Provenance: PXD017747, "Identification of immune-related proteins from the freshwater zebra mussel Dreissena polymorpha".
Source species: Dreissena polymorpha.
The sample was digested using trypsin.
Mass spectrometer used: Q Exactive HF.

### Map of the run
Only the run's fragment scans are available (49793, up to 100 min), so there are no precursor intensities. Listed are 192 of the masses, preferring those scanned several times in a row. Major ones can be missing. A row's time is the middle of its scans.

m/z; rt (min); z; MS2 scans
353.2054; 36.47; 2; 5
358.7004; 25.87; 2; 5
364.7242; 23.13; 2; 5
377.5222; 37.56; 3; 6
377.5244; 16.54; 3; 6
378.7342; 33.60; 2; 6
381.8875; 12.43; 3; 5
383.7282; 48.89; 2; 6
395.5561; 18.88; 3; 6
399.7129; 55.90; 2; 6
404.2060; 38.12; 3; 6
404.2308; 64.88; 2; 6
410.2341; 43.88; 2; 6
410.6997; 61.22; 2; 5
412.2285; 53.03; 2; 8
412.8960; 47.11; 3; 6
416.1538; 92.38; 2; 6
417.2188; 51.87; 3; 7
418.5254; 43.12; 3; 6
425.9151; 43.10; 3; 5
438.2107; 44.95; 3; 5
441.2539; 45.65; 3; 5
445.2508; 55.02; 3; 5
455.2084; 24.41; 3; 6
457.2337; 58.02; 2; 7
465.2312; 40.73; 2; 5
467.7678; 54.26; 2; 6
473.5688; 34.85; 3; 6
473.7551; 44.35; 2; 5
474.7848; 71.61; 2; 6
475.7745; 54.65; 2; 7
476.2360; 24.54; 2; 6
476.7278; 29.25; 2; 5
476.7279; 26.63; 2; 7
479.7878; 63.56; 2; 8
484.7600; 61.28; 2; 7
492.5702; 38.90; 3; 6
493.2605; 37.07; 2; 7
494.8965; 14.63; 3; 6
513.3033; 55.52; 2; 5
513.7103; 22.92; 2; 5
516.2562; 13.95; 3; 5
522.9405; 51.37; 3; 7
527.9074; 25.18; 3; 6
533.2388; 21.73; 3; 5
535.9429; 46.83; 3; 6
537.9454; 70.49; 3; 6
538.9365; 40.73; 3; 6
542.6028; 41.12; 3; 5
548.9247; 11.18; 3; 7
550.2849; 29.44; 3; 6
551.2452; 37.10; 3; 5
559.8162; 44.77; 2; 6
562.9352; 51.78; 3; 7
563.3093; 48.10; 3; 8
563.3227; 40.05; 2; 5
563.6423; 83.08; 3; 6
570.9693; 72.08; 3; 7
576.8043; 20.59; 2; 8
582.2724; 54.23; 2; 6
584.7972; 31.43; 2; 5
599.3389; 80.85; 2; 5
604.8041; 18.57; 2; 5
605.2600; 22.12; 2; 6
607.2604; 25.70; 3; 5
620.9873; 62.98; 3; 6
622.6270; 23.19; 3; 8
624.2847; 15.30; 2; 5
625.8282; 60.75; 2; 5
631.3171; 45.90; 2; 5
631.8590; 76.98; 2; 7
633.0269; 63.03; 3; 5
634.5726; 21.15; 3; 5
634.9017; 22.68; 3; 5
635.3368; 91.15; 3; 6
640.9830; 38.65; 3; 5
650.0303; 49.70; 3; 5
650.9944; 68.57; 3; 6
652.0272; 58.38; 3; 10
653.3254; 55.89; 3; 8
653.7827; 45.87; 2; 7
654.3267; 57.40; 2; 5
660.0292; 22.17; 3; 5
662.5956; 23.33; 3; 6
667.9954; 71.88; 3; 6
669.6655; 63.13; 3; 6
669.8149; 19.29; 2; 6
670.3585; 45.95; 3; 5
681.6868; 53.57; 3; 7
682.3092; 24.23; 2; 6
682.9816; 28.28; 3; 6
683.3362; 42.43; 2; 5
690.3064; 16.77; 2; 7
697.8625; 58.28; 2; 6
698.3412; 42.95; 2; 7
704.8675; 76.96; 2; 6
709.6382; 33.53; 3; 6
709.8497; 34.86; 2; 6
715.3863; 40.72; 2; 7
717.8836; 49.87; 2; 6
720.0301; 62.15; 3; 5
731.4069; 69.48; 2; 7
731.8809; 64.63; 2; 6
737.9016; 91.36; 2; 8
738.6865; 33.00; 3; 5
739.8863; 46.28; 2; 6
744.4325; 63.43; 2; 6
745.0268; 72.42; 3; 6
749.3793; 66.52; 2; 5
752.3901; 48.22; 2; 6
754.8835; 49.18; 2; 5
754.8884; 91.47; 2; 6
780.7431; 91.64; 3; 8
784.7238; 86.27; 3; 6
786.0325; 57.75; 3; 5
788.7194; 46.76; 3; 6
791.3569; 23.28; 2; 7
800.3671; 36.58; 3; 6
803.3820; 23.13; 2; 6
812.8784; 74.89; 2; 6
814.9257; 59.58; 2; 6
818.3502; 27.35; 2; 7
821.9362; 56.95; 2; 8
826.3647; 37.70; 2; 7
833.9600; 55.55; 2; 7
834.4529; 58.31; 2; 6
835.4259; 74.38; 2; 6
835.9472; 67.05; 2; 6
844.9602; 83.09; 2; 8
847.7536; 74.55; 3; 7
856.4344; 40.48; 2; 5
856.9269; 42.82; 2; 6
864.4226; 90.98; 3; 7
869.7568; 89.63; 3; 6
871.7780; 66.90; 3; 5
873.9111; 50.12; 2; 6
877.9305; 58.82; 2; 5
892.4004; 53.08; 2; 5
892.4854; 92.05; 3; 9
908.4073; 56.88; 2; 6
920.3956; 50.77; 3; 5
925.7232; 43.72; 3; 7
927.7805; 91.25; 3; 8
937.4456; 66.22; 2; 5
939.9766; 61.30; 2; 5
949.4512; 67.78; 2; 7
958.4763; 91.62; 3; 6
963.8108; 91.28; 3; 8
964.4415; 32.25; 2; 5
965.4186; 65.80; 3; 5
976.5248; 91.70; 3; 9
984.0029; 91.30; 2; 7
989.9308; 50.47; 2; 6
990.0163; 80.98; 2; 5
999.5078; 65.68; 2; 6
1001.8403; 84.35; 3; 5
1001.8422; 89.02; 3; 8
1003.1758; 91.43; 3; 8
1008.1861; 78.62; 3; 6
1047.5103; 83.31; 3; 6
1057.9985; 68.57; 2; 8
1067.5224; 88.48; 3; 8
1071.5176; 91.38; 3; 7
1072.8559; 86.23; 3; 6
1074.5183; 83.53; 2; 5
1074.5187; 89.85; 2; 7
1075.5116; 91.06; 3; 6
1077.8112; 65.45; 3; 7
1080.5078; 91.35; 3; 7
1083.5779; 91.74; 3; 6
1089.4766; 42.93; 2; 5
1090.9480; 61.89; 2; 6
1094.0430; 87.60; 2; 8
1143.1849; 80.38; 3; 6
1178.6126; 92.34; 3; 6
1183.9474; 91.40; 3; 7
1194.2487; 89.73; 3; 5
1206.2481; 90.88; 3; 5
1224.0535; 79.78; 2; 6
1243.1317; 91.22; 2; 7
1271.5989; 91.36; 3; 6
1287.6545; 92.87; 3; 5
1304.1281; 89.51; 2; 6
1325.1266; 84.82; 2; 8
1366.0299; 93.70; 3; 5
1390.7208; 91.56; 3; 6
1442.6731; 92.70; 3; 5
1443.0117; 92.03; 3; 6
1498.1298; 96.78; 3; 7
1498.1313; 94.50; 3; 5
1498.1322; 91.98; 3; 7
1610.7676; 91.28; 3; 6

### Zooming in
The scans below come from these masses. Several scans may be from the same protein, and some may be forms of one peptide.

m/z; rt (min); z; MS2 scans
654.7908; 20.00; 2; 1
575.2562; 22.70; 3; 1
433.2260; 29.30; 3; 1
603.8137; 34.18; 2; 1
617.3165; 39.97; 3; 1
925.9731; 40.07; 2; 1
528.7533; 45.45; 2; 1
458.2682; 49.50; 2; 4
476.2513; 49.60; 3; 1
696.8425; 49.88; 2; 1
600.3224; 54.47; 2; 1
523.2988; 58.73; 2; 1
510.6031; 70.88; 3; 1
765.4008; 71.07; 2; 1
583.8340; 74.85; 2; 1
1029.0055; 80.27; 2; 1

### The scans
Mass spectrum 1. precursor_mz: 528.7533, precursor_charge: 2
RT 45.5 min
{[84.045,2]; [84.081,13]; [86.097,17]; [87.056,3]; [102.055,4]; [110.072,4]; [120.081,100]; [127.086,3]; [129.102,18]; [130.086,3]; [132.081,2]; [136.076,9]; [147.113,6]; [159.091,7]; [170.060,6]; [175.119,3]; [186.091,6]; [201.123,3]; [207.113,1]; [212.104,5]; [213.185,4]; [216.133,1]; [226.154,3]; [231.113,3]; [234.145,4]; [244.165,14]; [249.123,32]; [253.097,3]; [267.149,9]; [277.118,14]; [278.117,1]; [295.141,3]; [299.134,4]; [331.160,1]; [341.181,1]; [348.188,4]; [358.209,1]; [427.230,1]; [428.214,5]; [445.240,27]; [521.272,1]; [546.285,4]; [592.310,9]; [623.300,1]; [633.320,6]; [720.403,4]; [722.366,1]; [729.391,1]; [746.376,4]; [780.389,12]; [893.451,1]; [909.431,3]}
Possible peptides:
1) FEFSTPNSK, 99%
From: Vitellogenin domain-containing protein (DPMN_085284, A0A9D3YGL5)
Peak labels: 147.113 (y1), 234.145 (y2), 348.188 (y3), 445.240 (y4), 546.285 (y5), 633.320 (y6), 780.389 (y7), 909.431 (y8), 277.118 (b2), 129.102 (y1-H2O), 130.086 (y1-NH3), 216.133 (y2-H2O), 331.160 (y3-NH3), 427.230 (y4-H2O), 428.214 (y4-NH3), 249.123 (a2), 212.104 (internal PN), 299.134 (internal PNS), 84.045 (E-H2O immonium), 84.081 (K-NH3 immonium), 87.056 (N immonium), 102.055 (E immonium), 120.081 (F immonium)

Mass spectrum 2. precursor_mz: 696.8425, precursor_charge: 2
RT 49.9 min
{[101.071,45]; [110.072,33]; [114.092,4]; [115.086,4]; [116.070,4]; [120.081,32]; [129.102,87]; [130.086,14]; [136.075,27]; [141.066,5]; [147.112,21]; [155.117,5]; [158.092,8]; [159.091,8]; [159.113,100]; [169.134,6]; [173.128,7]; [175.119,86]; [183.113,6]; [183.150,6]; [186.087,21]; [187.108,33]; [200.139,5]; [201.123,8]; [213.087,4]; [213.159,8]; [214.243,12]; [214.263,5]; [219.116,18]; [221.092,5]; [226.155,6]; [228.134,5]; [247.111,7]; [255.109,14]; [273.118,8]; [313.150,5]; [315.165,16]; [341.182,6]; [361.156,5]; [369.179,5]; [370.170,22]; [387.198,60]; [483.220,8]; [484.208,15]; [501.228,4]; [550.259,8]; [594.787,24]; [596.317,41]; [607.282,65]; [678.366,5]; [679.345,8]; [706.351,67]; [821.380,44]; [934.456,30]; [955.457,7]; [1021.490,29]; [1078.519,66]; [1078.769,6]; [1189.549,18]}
Possible peptides:
1) SVQGSLDVGYPDR, 99%
From: Vitellogenin domain-containing protein (DPMN_085284, A0A9D3YGL5)
Peak labels: 175.119 (y1), 387.198 (y3), 550.259 (y4), 607.282 (y5), 706.351 (y6), 821.380 (y7), 934.456 (y8), 1021.490 (y9), 1078.519 (y10), 187.108 (b2), 315.165 (b3), 158.092 (y1-NH3), 273.118 (y2-NH3), 370.170 (y3-NH3), 1189.549 (y11-NH3), 594.787 (y11-H2O²⁺), 159.113 (a2), 173.128 (internal SL-CO), 183.113 (internal SL-H2O), 186.087 (internal QG), 200.139 (internal VQ-CO), 201.123 (internal SL), 213.087 (internal PD), 221.092 (internal GY), 228.134 (internal VQ), 101.071 (Q immonium), 136.075 (Y immonium)

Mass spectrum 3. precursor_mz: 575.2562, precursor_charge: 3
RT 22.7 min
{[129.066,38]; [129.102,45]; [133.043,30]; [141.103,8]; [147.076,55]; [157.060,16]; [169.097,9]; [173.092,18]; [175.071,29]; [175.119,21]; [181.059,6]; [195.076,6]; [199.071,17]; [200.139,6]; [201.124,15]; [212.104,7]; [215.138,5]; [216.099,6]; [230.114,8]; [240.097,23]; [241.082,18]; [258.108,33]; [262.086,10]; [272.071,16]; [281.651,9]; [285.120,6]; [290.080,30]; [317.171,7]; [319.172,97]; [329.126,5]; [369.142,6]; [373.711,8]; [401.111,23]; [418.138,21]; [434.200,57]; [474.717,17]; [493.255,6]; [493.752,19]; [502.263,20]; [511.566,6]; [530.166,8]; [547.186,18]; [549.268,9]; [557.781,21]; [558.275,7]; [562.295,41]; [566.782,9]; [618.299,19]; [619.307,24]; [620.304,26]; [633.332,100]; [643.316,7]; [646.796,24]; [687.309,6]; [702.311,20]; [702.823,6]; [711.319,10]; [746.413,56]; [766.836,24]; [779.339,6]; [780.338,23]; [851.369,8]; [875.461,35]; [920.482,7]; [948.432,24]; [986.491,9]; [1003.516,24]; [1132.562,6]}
Possible peptides:
1) SSQEC(cam)EQEIAKDSGR, 99%
From: Vitellogenin domain-containing protein (DPMN_085284, A0A9D3YGL5)
Peak labels: 175.119 (y1), 319.172 (y3), 434.200 (y4), 562.295 (y5), 281.651 (y5²⁺), 633.332 (y6), 317.171 (y6²⁺), 746.413 (y7), 373.711 (y7²⁺), 875.461 (y8), 1003.516 (y9), 502.263 (y9²⁺), 1132.562 (y10), 566.782 (y10²⁺), 646.796 (y11²⁺), 711.319 (y12²⁺), 175.071 (b2), 986.491 (y9-NH3), 493.255 (y9-H2O²⁺), 493.752 (y9-NH3²⁺), 557.781 (y10-H2O²⁺), 558.275 (y10-NH3²⁺), 702.311 (y12-H2O²⁺), 766.836 (y13-NH3²⁺), 157.060 (b2-H2O), 285.120 (b3-H2O), 147.076 (a2), 200.139 (internal AK), 216.099 (internal SQ), 230.114 (internal QE-CO), 240.097 (internal QE-H2O), 258.108 (internal QE), 262.086 (internal EC(cam)-CO), 272.071 (internal EC(cam)-H2O), 290.080 (internal EC(cam)), 418.138 (internal QEC(cam)), 133.043 (C(cam) immonium)

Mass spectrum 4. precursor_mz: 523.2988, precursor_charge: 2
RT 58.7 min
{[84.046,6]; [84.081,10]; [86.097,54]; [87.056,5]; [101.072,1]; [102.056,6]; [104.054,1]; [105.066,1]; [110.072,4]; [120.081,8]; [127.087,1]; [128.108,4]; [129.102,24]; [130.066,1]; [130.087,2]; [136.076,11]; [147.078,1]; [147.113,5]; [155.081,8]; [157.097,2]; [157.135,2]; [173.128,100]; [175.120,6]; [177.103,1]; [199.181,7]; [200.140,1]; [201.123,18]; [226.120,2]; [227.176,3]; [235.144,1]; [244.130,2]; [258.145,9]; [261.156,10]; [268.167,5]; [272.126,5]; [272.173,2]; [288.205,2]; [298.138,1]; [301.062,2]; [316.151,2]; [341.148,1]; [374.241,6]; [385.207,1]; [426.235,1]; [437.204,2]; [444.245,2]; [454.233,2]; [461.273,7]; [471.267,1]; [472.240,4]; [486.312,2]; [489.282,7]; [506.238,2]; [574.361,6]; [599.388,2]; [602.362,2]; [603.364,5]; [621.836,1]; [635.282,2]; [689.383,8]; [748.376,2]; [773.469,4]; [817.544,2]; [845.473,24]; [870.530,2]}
Possible peptides:
1) SIGVDLSLNK, 99%
From: Vitellogenin domain-containing protein (DPMN_085284, A0A9D3YGL5)
Peak labels: 147.113 (y1), 261.156 (y2), 374.241 (y3), 461.273 (y4), 574.361 (y5), 689.383 (y6), 845.473 (y8), 201.123 (b2), 258.145 (b3), 472.240 (b5), 129.102 (y1-H2O), 130.087 (y1-NH3), 244.130 (y2-NH3), 444.245 (y4-NH3), 471.267 (y9-NH3²⁺), 454.233 (b5-H2O), 173.128 (a2), 157.097 (internal GV), 272.126 (internal GVD), 298.138 (internal DLS-H2O), 316.151 (internal DLS), 385.207 (internal IGVD), 84.081 (K-NH3 immonium), 86.097 (L/I immonium), 87.056 (N immonium)

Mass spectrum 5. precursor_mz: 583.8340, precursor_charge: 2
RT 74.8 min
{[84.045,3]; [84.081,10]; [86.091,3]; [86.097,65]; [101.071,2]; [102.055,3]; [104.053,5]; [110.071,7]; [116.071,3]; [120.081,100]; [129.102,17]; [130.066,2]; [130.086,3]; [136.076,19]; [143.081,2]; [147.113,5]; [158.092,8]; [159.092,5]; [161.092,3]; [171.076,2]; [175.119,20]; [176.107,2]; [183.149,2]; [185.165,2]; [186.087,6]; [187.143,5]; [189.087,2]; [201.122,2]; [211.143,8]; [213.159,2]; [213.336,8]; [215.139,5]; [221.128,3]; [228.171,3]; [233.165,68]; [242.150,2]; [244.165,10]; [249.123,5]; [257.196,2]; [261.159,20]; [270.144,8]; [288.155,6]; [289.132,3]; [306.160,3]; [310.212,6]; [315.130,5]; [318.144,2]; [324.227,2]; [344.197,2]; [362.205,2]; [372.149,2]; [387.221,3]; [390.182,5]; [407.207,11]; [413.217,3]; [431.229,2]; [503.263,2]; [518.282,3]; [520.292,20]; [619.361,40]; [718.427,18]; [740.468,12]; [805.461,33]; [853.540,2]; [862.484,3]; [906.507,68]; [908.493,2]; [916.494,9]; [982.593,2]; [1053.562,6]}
Possible peptides:
1) LFTSVVLTMR, 99%
From: Vitellogenin domain-containing protein (DPMN_085284, A0A9D3YGL5)
Peak labels: 175.119 (y1), 306.160 (y2), 407.207 (y3), 520.292 (y4), 619.361 (y5), 718.427 (y6), 805.461 (y7), 906.507 (y8), 261.159 (b2), 362.205 (b3), 158.092 (y1-NH3), 289.132 (y2-NH3), 390.182 (y3-NH3), 503.263 (y4-NH3), 518.282 (y9-H2O²⁺), 344.197 (b3-H2O), 431.229 (b4-H2O), 233.165 (a2), 161.092 (internal TS-CO), 171.076 (internal TS-H2O), 185.165 (internal VL-CO), 187.143 (internal LT-CO), 189.087 (internal TS), 213.159 (internal VL), 215.139 (internal LT), 221.128 (internal FT-CO), 249.123 (internal FT), 270.144 (internal TSV-H2O), 288.155 (internal TSV), 387.221 (internal TSVV), 86.097 (L/I immonium), 104.053 (M immonium), 120.081 (F immonium)

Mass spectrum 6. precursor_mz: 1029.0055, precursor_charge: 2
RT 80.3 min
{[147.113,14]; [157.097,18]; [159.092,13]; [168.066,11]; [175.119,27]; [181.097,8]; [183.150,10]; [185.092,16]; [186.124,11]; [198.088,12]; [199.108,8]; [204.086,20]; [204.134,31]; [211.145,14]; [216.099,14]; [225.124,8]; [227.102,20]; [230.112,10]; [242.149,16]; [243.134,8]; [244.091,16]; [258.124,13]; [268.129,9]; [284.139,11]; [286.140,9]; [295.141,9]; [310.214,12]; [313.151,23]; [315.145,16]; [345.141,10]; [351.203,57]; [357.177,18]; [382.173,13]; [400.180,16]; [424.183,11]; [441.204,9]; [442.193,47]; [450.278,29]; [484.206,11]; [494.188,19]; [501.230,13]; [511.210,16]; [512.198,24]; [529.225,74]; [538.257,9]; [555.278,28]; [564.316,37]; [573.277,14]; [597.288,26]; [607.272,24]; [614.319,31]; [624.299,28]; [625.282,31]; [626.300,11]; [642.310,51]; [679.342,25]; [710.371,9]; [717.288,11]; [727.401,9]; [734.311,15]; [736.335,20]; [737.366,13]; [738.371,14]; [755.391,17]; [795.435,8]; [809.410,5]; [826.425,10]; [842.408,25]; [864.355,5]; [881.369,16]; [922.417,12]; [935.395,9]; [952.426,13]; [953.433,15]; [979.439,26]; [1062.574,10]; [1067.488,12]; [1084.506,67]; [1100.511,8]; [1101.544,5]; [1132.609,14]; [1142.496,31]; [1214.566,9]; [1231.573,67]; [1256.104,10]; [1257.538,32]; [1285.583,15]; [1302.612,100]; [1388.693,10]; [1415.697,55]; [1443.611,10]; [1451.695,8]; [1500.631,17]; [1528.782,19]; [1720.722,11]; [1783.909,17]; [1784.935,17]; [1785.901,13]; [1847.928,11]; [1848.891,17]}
Possible peptides:
1) SPTNELIAFGGQYDNVFGK, 99%
From: Vitellogenin domain-containing protein (DPMN_085284, A0A9D3YGL5)
Peak labels: 147.113 (y1), 204.134 (y2), 351.203 (y3), 564.316 (y5), 679.342 (y6), 842.408 (y7), 1084.506 (y10), 1231.573 (y11), 1302.612 (y12), 1415.697 (y13), 1528.782 (y14), 185.092 (b2), 286.140 (b3), 400.180 (b4), 529.225 (b5), 642.310 (b6), 755.391 (b7), 826.425 (b8), 186.124 (y2-H2O), 953.433 (y8-NH3), 1067.488 (y10-NH3), 1285.583 (y12-NH3), 268.129 (b3-H2O), 382.173 (b4-H2O), 511.210 (b5-H2O), 512.198 (b5-NH3), 624.299 (b6-H2O), 625.282 (b6-NH3), 738.371 (b7-NH3), 809.410 (b8-NH3), 157.097 (a2), 501.230 (a5), 614.319 (a6), 727.401 (a7), 181.097 (internal PT-H2O), 198.088 (internal TN-H2O), 199.108 (internal PT), 216.099 (internal TN), 225.124 (internal EL-H2O), 243.134 (internal EL), 244.091 (internal NE), 295.141 (internal PTN-H2O), 313.151 (internal PTN), 345.141 (internal TNE), 357.177 (internal NEL), 442.193 (internal PTNE), 555.278 (internal PTNEL)

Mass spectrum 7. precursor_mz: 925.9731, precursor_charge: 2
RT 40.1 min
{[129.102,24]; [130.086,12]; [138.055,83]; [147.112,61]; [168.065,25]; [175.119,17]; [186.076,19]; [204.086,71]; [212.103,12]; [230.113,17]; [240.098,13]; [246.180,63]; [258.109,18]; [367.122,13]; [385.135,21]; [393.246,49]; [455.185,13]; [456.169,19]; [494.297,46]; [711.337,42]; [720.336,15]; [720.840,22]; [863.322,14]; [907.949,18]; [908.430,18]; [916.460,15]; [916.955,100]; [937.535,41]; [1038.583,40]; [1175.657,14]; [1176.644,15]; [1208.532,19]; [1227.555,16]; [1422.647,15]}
Possible peptides:
1) QESGATTHTTQTLTFVK isolated at M+1, 99%
From: Vitellogenin domain-containing protein (DPMN_085284, A0A9D3YGL5)
Peak labels: 147.112 (y1), 246.180 (y2), 393.246 (y3), 494.297 (y4), 937.535 (y8), 1038.583 (y9), 1175.657 (y10), 258.109 (b2), 129.102 (y1-H2O), 130.086 (y1-NH3), 240.098 (b2-H2O), 385.135 (b4-NH3), 455.185 (b5-H2O), 456.169 (b5-NH3), 720.336 (b14-H2O²⁺), 720.840 (b14-NH3²⁺), 230.113 (a2), 916.460 (prec-H2O²⁺), 916.955 (prec-NH3²⁺)

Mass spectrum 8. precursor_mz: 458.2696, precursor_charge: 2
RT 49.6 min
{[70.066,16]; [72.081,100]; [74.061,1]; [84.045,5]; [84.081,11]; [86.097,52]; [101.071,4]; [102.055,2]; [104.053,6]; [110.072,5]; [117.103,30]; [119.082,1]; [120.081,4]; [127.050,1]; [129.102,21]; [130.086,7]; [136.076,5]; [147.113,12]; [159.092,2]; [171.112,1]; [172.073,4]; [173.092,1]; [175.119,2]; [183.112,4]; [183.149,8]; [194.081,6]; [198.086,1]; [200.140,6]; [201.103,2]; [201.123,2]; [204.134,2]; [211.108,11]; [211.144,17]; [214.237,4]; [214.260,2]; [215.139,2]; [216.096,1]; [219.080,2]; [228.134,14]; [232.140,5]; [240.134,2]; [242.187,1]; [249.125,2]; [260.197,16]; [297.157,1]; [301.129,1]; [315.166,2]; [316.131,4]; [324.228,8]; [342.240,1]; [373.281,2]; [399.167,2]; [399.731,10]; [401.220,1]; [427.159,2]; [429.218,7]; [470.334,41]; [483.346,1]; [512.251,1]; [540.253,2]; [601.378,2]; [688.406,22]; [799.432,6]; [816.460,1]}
Possible peptides:
1) VQSMPLLK, 99%
From: Vitellogenin domain-containing protein (DPMN_085284, A0A9D3YGL5)
Peak labels: 147.113 (y1), 260.197 (y2), 373.281 (y3), 470.334 (y4), 601.378 (y5), 688.406 (y6), 816.460 (y7), 228.134 (b2), 315.166 (b3), 129.102 (y1-H2O), 130.086 (y1-NH3), 242.187 (y2-H2O), 799.432 (y7-NH3), 399.731 (y7-H2O²⁺), 211.108 (b2-NH3), 297.157 (b3-H2O), 200.140 (a2), 183.149 (internal PL-CO), 198.086 (internal QS-H2O), 211.144 (internal PL), 216.096 (internal QS), 219.080 (internal SM), 316.131 (internal SMP), 324.228 (internal PLL), 429.218 (internal SMPL), 70.066 (P immonium), 72.081 (V immonium), 84.045 (Q-NH3 immonium), 84.081 (K-NH3 immonium), 86.097 (L/I immonium), 101.071 (Q immonium), 104.053 (M immonium)

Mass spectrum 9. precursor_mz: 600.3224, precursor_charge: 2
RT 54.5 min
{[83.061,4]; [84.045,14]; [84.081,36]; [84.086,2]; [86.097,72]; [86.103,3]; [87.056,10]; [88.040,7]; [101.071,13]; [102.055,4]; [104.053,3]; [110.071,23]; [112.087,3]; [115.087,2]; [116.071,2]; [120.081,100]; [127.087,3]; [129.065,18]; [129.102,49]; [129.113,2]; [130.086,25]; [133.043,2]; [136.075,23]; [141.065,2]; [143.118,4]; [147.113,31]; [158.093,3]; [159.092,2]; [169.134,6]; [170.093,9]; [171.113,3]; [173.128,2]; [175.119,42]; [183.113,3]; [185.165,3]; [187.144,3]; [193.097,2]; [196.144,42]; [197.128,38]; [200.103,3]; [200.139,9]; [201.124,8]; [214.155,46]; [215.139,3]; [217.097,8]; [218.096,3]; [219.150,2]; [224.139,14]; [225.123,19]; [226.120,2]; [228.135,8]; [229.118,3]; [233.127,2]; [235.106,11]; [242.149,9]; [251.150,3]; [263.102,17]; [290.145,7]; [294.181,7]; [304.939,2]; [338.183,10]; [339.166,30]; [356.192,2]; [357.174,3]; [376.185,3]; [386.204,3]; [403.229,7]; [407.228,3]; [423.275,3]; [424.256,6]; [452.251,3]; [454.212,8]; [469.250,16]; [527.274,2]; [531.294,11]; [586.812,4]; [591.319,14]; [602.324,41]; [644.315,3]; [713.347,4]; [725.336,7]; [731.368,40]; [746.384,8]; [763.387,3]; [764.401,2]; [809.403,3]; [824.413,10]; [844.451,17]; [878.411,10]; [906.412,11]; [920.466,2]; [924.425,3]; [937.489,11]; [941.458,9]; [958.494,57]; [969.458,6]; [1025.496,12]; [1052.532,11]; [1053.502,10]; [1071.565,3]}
Possible peptides:
1) QINLEAQLDR, 99%
From: Vitellogenin domain-containing protein (DPMN_085284, A0A9D3YGL5)
Peak labels: 175.119 (y1), 290.145 (y2), 403.229 (y3), 602.324 (y5), 731.368 (y6), 844.451 (y7), 958.494 (y8), 242.149 (b2), 356.192 (b3), 158.093 (y1-NH3), 386.204 (y3-NH3), 224.139 (b2-H2O), 225.123 (b2-NH3), 338.183 (b3-H2O), 339.166 (b3-NH3), 452.251 (b4-NH3), 101.071 (a1), 214.155 (a2), 591.319 (prec-H2O²⁺), 357.174 (internal NLE), 84.045 (E-H2O immonium), 86.097 (L/I immonium), 87.056 (N immonium), 88.040 (D immonium), 102.055 (E immonium), 112.087 (R-NH3 immonium), 129.113 (R immonium)

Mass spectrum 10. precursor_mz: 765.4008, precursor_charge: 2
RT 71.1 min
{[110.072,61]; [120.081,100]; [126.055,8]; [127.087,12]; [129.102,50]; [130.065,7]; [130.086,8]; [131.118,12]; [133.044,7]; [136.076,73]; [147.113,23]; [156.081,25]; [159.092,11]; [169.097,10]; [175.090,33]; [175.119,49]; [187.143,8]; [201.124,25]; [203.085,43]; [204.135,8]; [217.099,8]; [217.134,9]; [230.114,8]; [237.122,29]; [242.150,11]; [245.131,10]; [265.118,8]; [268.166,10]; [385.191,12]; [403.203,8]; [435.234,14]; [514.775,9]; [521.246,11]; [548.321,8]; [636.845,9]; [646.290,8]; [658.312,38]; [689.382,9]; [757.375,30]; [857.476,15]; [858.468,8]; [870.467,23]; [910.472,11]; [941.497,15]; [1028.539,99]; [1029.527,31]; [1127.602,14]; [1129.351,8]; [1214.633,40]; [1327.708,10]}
Possible peptides:
1) AMLSVSALVHSVC(cam)R, 99%
From: Vitellogenin domain-containing protein (DPMN_085284, A0A9D3YGL5)
Peak labels: 175.119 (y1), 521.246 (y4), 658.312 (y5), 757.375 (y6), 870.467 (y7), 941.497 (y8), 1028.539 (y9), 514.775 (y9²⁺), 1127.602 (y10), 1214.633 (y11), 1327.708 (y12), 203.085 (b2), 403.203 (b4), 385.191 (b4-H2O), 175.090 (a2), 201.124 (internal LS), 245.131 (internal ML), 110.072 (H immonium), 133.044 (C(cam) immonium)

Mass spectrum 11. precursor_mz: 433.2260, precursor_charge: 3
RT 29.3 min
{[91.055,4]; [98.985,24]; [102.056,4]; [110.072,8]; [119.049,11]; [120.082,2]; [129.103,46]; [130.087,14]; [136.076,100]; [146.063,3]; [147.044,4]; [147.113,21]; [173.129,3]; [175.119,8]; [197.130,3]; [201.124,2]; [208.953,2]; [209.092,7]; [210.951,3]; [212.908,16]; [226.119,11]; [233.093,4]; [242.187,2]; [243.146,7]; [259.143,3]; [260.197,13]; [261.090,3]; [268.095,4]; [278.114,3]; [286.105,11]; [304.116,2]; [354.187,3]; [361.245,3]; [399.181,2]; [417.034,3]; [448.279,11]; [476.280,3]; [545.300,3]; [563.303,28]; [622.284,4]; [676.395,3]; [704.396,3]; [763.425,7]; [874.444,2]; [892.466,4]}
Possible peptides:
1) YNKESIDSTLK, 99%
From: Vitellogenin domain-containing protein (DPMN_085284, A0A9D3YGL5)
Peak labels: 147.113 (y1), 260.197 (y2), 361.245 (y3), 448.279 (y4), 563.303 (y5), 676.395 (y6), 763.425 (y7), 892.466 (y8), 278.114 (b2), 622.284 (b5), 129.103 (y1-H2O), 130.087 (y1-NH3), 242.187 (y2-H2O), 545.300 (y5-H2O), 874.444 (y8-H2O), 261.090 (b2-NH3), 173.129 (internal SI-CO), 201.124 (internal SI), 243.146 (internal NK), 286.105 (internal DST-H2O), 304.116 (internal DST), 102.056 (E immonium), 136.076 (Y immonium)

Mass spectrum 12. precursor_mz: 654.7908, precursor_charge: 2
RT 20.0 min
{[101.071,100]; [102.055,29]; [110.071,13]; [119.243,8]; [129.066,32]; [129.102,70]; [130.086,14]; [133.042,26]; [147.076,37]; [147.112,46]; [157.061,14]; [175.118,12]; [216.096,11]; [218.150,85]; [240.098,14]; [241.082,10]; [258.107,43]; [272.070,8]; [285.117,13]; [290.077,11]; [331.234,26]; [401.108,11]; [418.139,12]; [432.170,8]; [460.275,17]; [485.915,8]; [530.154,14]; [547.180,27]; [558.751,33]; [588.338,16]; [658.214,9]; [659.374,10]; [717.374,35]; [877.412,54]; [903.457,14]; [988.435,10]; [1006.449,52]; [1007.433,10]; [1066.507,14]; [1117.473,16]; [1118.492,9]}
Against scan 3, the neutral mass is about 415.18 Da lighter. Shifted by that mass: that scan's y5 to 147.112 (y1 here), y6 to 218.150 (y2 here), y7 to 331.234 (y3 here), y8 to 460.275 (y4 here), y9 to 588.338 (y5 here).
Possible peptides:
1) SSQEC(cam)EQEIAK, 99%
From: Vitellogenin domain-containing protein (DPMN_085284, A0A9D3YGL5)
Peak labels: 147.112 (y1), 218.150 (y2), 331.234 (y3), 460.275 (y4), 588.338 (y5), 717.374 (y6), 877.412 (y7), 1006.449 (y8), 432.170 (b4), 129.102 (y1-H2O), 130.086 (y1-NH3), 988.435 (y8-H2O), 1117.473 (y9-NH3), 558.751 (y9-H2O²⁺), 157.061 (b2-H2O), 285.117 (b3-H2O), 147.076 (a2), 216.096 (internal SQ), 240.098 (internal QE-H2O), 258.107 (internal QE), 418.139 (internal QEC(cam)), 547.180 (internal QEC(cam)E), 101.071 (Q immonium), 102.055 (E immonium), 133.042 (C(cam) immonium)

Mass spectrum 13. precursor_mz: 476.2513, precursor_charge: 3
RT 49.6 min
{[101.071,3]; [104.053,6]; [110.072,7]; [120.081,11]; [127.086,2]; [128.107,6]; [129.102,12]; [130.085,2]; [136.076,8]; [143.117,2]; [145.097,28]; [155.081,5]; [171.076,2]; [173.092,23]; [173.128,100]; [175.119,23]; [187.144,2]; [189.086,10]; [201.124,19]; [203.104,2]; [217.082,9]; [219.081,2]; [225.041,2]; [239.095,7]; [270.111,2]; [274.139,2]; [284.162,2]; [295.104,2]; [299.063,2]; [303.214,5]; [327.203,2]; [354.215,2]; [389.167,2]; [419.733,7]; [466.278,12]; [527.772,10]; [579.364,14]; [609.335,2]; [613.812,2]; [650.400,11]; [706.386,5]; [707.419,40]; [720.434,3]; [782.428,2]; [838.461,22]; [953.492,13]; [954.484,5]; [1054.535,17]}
Possible peptides:
1) SLTATDMGALYKR, 99%
From: Vitellogenin domain-containing protein (DPMN_085284, A0A9D3YGL5)
Peak labels: 175.119 (y1), 303.214 (y2), 466.278 (y3), 579.364 (y4), 650.400 (y5), 707.419 (y6), 354.215 (y6²⁺), 838.461 (y7), 419.733 (y7²⁺), 953.492 (y8), 1054.535 (y9), 527.772 (y9²⁺), 613.812 (y11²⁺), 201.124 (b2), 284.162 (b3-H2O), 173.128 (a2), 145.097 (internal TA-CO), 155.081 (internal TA-H2O), 173.092 (internal TA), 189.086 (internal TD-CO), 217.082 (internal TD), 274.139 (internal TAT), 389.167 (internal TATD), 104.053 (M immonium), 136.076 (Y immonium)

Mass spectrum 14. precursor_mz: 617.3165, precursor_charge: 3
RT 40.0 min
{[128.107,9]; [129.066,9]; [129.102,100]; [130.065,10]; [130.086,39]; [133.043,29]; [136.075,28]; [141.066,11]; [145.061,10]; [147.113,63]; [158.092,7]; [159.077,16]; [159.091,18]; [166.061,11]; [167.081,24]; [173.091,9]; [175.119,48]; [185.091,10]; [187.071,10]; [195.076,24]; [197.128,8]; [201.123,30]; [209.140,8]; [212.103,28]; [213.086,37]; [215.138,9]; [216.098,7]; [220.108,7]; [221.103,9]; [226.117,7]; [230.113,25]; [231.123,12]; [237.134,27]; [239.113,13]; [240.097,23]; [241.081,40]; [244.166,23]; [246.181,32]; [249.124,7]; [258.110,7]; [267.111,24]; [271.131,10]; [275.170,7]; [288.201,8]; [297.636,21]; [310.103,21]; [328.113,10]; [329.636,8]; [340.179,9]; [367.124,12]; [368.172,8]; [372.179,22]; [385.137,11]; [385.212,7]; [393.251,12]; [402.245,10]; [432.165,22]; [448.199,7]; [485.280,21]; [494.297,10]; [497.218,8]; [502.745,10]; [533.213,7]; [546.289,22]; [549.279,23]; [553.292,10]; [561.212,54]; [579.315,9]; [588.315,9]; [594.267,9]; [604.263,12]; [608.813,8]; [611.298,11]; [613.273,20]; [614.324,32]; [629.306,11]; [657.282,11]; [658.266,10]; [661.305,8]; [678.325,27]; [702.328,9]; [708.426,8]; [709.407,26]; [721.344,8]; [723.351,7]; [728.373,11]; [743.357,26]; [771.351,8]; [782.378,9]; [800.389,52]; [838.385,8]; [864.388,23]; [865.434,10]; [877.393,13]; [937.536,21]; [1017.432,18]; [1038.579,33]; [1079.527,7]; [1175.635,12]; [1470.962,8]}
Possible peptides:
1) QESGATTHTTQTLTFVK, 99%
From: Vitellogenin domain-containing protein (DPMN_085284, A0A9D3YGL5)
Peak labels: 147.113 (y1), 246.181 (y2), 393.251 (y3), 197.128 (y3²⁺), 494.297 (y4), 708.426 (y6), 937.536 (y8), 1038.579 (y9), 1175.635 (y10), 588.315 (y10²⁺), 258.110 (b2), 129.102 (y1-H2O), 130.086 (y1-NH3), 579.315 (y10-H2O²⁺), 240.097 (b2-H2O), 241.081 (b2-NH3), 328.113 (b3-NH3), 385.137 (b4-NH3), 657.282 (b7-H2O), 658.266 (b7-NH3), 448.199 (b9-H2O²⁺), 613.273 (b12-H2O²⁺), 230.113 (a2), 216.098 (internal SGA)

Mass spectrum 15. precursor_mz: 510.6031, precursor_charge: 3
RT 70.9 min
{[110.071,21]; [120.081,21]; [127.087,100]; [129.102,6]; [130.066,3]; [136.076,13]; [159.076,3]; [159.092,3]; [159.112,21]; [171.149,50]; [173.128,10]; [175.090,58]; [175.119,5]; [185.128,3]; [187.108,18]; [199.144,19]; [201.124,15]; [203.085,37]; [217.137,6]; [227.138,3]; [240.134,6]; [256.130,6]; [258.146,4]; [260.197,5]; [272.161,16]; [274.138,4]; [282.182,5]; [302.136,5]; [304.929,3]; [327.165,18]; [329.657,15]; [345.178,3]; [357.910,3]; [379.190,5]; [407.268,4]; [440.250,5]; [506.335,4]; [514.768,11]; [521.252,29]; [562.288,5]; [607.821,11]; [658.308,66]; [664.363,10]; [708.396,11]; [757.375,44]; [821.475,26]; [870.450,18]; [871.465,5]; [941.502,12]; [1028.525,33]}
Same neutral mass as scan 10, in a different charge state and at about the same time. The peaks in common include scan 10's y1, y4, y5, y6, y7, y8, y9 and y9²⁺.
Possible peptides:
1) AMLSVSALVHSVC(cam)R, 99%
From: Vitellogenin domain-containing protein (DPMN_085284, A0A9D3YGL5)
Peak labels: 175.119 (y1), 521.252 (y4), 658.308 (y5), 329.657 (y5²⁺), 757.375 (y6), 379.190 (y6²⁺), 870.450 (y7), 941.502 (y8), 1028.525 (y9), 514.768 (y9²⁺), 607.821 (y11²⁺), 664.363 (y12²⁺), 203.085 (b2), 175.090 (a2), 159.076 (internal SA), 159.112 (internal SV-CO), 173.128 (internal LS-CO), 185.128 (internal AL), 187.108 (internal SV), 201.124 (internal LS), 240.134 (internal VSA-H2O), 256.130 (internal SVS-H2O), 258.146 (internal VSA), 272.161 (internal SAL), 274.138 (internal SVS), 345.178 (internal SVSA), 110.071 (H immonium)

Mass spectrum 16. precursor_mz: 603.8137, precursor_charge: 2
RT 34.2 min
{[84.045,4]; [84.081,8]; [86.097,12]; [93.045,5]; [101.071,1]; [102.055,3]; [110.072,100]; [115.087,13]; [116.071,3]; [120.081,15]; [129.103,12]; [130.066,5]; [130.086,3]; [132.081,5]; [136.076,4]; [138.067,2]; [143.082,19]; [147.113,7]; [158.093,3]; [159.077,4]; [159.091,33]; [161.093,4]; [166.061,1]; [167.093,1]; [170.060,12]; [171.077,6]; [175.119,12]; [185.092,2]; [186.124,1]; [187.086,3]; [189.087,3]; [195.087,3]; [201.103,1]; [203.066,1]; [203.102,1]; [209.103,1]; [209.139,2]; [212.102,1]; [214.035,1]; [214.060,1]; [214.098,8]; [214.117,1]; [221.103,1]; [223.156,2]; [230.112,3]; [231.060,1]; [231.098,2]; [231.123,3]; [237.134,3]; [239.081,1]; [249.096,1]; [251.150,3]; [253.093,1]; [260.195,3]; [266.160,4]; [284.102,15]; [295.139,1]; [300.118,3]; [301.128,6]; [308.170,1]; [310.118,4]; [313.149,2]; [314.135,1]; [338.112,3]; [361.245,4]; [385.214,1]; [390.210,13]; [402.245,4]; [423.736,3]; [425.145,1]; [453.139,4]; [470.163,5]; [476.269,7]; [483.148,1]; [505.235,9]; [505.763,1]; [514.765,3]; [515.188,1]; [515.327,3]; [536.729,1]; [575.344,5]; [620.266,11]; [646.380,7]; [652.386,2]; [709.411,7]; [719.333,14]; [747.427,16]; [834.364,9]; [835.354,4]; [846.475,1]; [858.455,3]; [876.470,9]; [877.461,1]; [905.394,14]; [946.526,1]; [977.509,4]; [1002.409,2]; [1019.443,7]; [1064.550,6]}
Possible peptides:
1) AASTETAVDTIK, 99%
From: Vitellogenin domain-containing protein (DPMN_085284, A0A9D3YGL5)
Peak labels: 147.113 (y1), 260.195 (y2), 361.245 (y3), 476.269 (y4), 575.344 (y5), 646.380 (y6), 747.427 (y7), 876.470 (y8), 977.509 (y9), 1064.550 (y10), 143.082 (b2), 230.112 (b3), 129.103 (y1-H2O), 130.086 (y1-NH3), 858.455 (y8-H2O), 212.102 (b3-H2O), 313.149 (b4-H2O), 115.087 (a2), 84.045 (E-H2O immonium), 84.081 (K-NH3 immonium), 86.097 (L/I immonium), 102.055 (E immonium)
Probably mixed in: WNADVDDSQR [z=2] - 175.119 (y1), 301.128 (b2), 390.210 (y3), 505.235 (y4), 620.266 (y5), 719.333 (y6), 834.364 (y7), 905.394 (y8), 1019.443 (y9)

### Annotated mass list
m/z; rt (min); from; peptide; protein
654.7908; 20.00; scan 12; SSQEC(cam)EQEIAK; Vitellogenin domain-containing protein (A0A9D3YGL5)
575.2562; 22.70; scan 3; SSQEC(cam)EQEIAKDSGR; Vitellogenin domain-containing protein (A0A9D3YGL5)
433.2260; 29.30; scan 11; YNKESIDSTLK; Vitellogenin domain-containing protein (A0A9D3YGL5)
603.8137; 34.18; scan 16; AASTETAVDTIK; Vitellogenin domain-containing protein (A0A9D3YGL5)
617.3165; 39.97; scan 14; QESGATTHTTQTLTFVK; Vitellogenin domain-containing protein (A0A9D3YGL5)
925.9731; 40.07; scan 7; QESGATTHTTQTLTFVK isolated at M+1; Vitellogenin domain-containing protein (A0A9D3YGL5)
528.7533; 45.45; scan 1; FEFSTPNSK; Vitellogenin domain-containing protein (A0A9D3YGL5)
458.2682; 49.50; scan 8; VQSMPLLK; Vitellogenin domain-containing protein (A0A9D3YGL5)
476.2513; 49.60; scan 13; SLTATDMGALYKR; Vitellogenin domain-containing protein (A0A9D3YGL5)
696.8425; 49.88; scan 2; SVQGSLDVGYPDR; Vitellogenin domain-containing protein (A0A9D3YGL5)
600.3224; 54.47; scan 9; QINLEAQLDR; Vitellogenin domain-containing protein (A0A9D3YGL5)
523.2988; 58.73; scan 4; SIGVDLSLNK; Vitellogenin domain-containing protein (A0A9D3YGL5)
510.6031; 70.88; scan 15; AMLSVSALVHSVC(cam)R; Vitellogenin domain-containing protein (A0A9D3YGL5)
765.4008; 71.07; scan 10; AMLSVSALVHSVC(cam)R; Vitellogenin domain-containing protein (A0A9D3YGL5)
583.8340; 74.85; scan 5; LFTSVVLTMR; Vitellogenin domain-containing protein (A0A9D3YGL5)
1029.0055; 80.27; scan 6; SPTNELIAFGGQYDNVFGK; Vitellogenin domain-containing protein (A0A9D3YGL5)

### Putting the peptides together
- Scans 1, 2, 3, 4, 5, 6, 7, 8, 9, 10, 11, 12, 13, 14, 15 and 16: 14 peptides of Vitellogenin domain-containing protein (DPMN_085284, A0A9D3YGL5). These scans cover residues 221-243, 261-277, 332-354, 436-449, 705-716, 1001-1009, 1013-1022, 1176-1194, 1336-1345, 1390-1400 and 1521-1533 of its 1638 residues.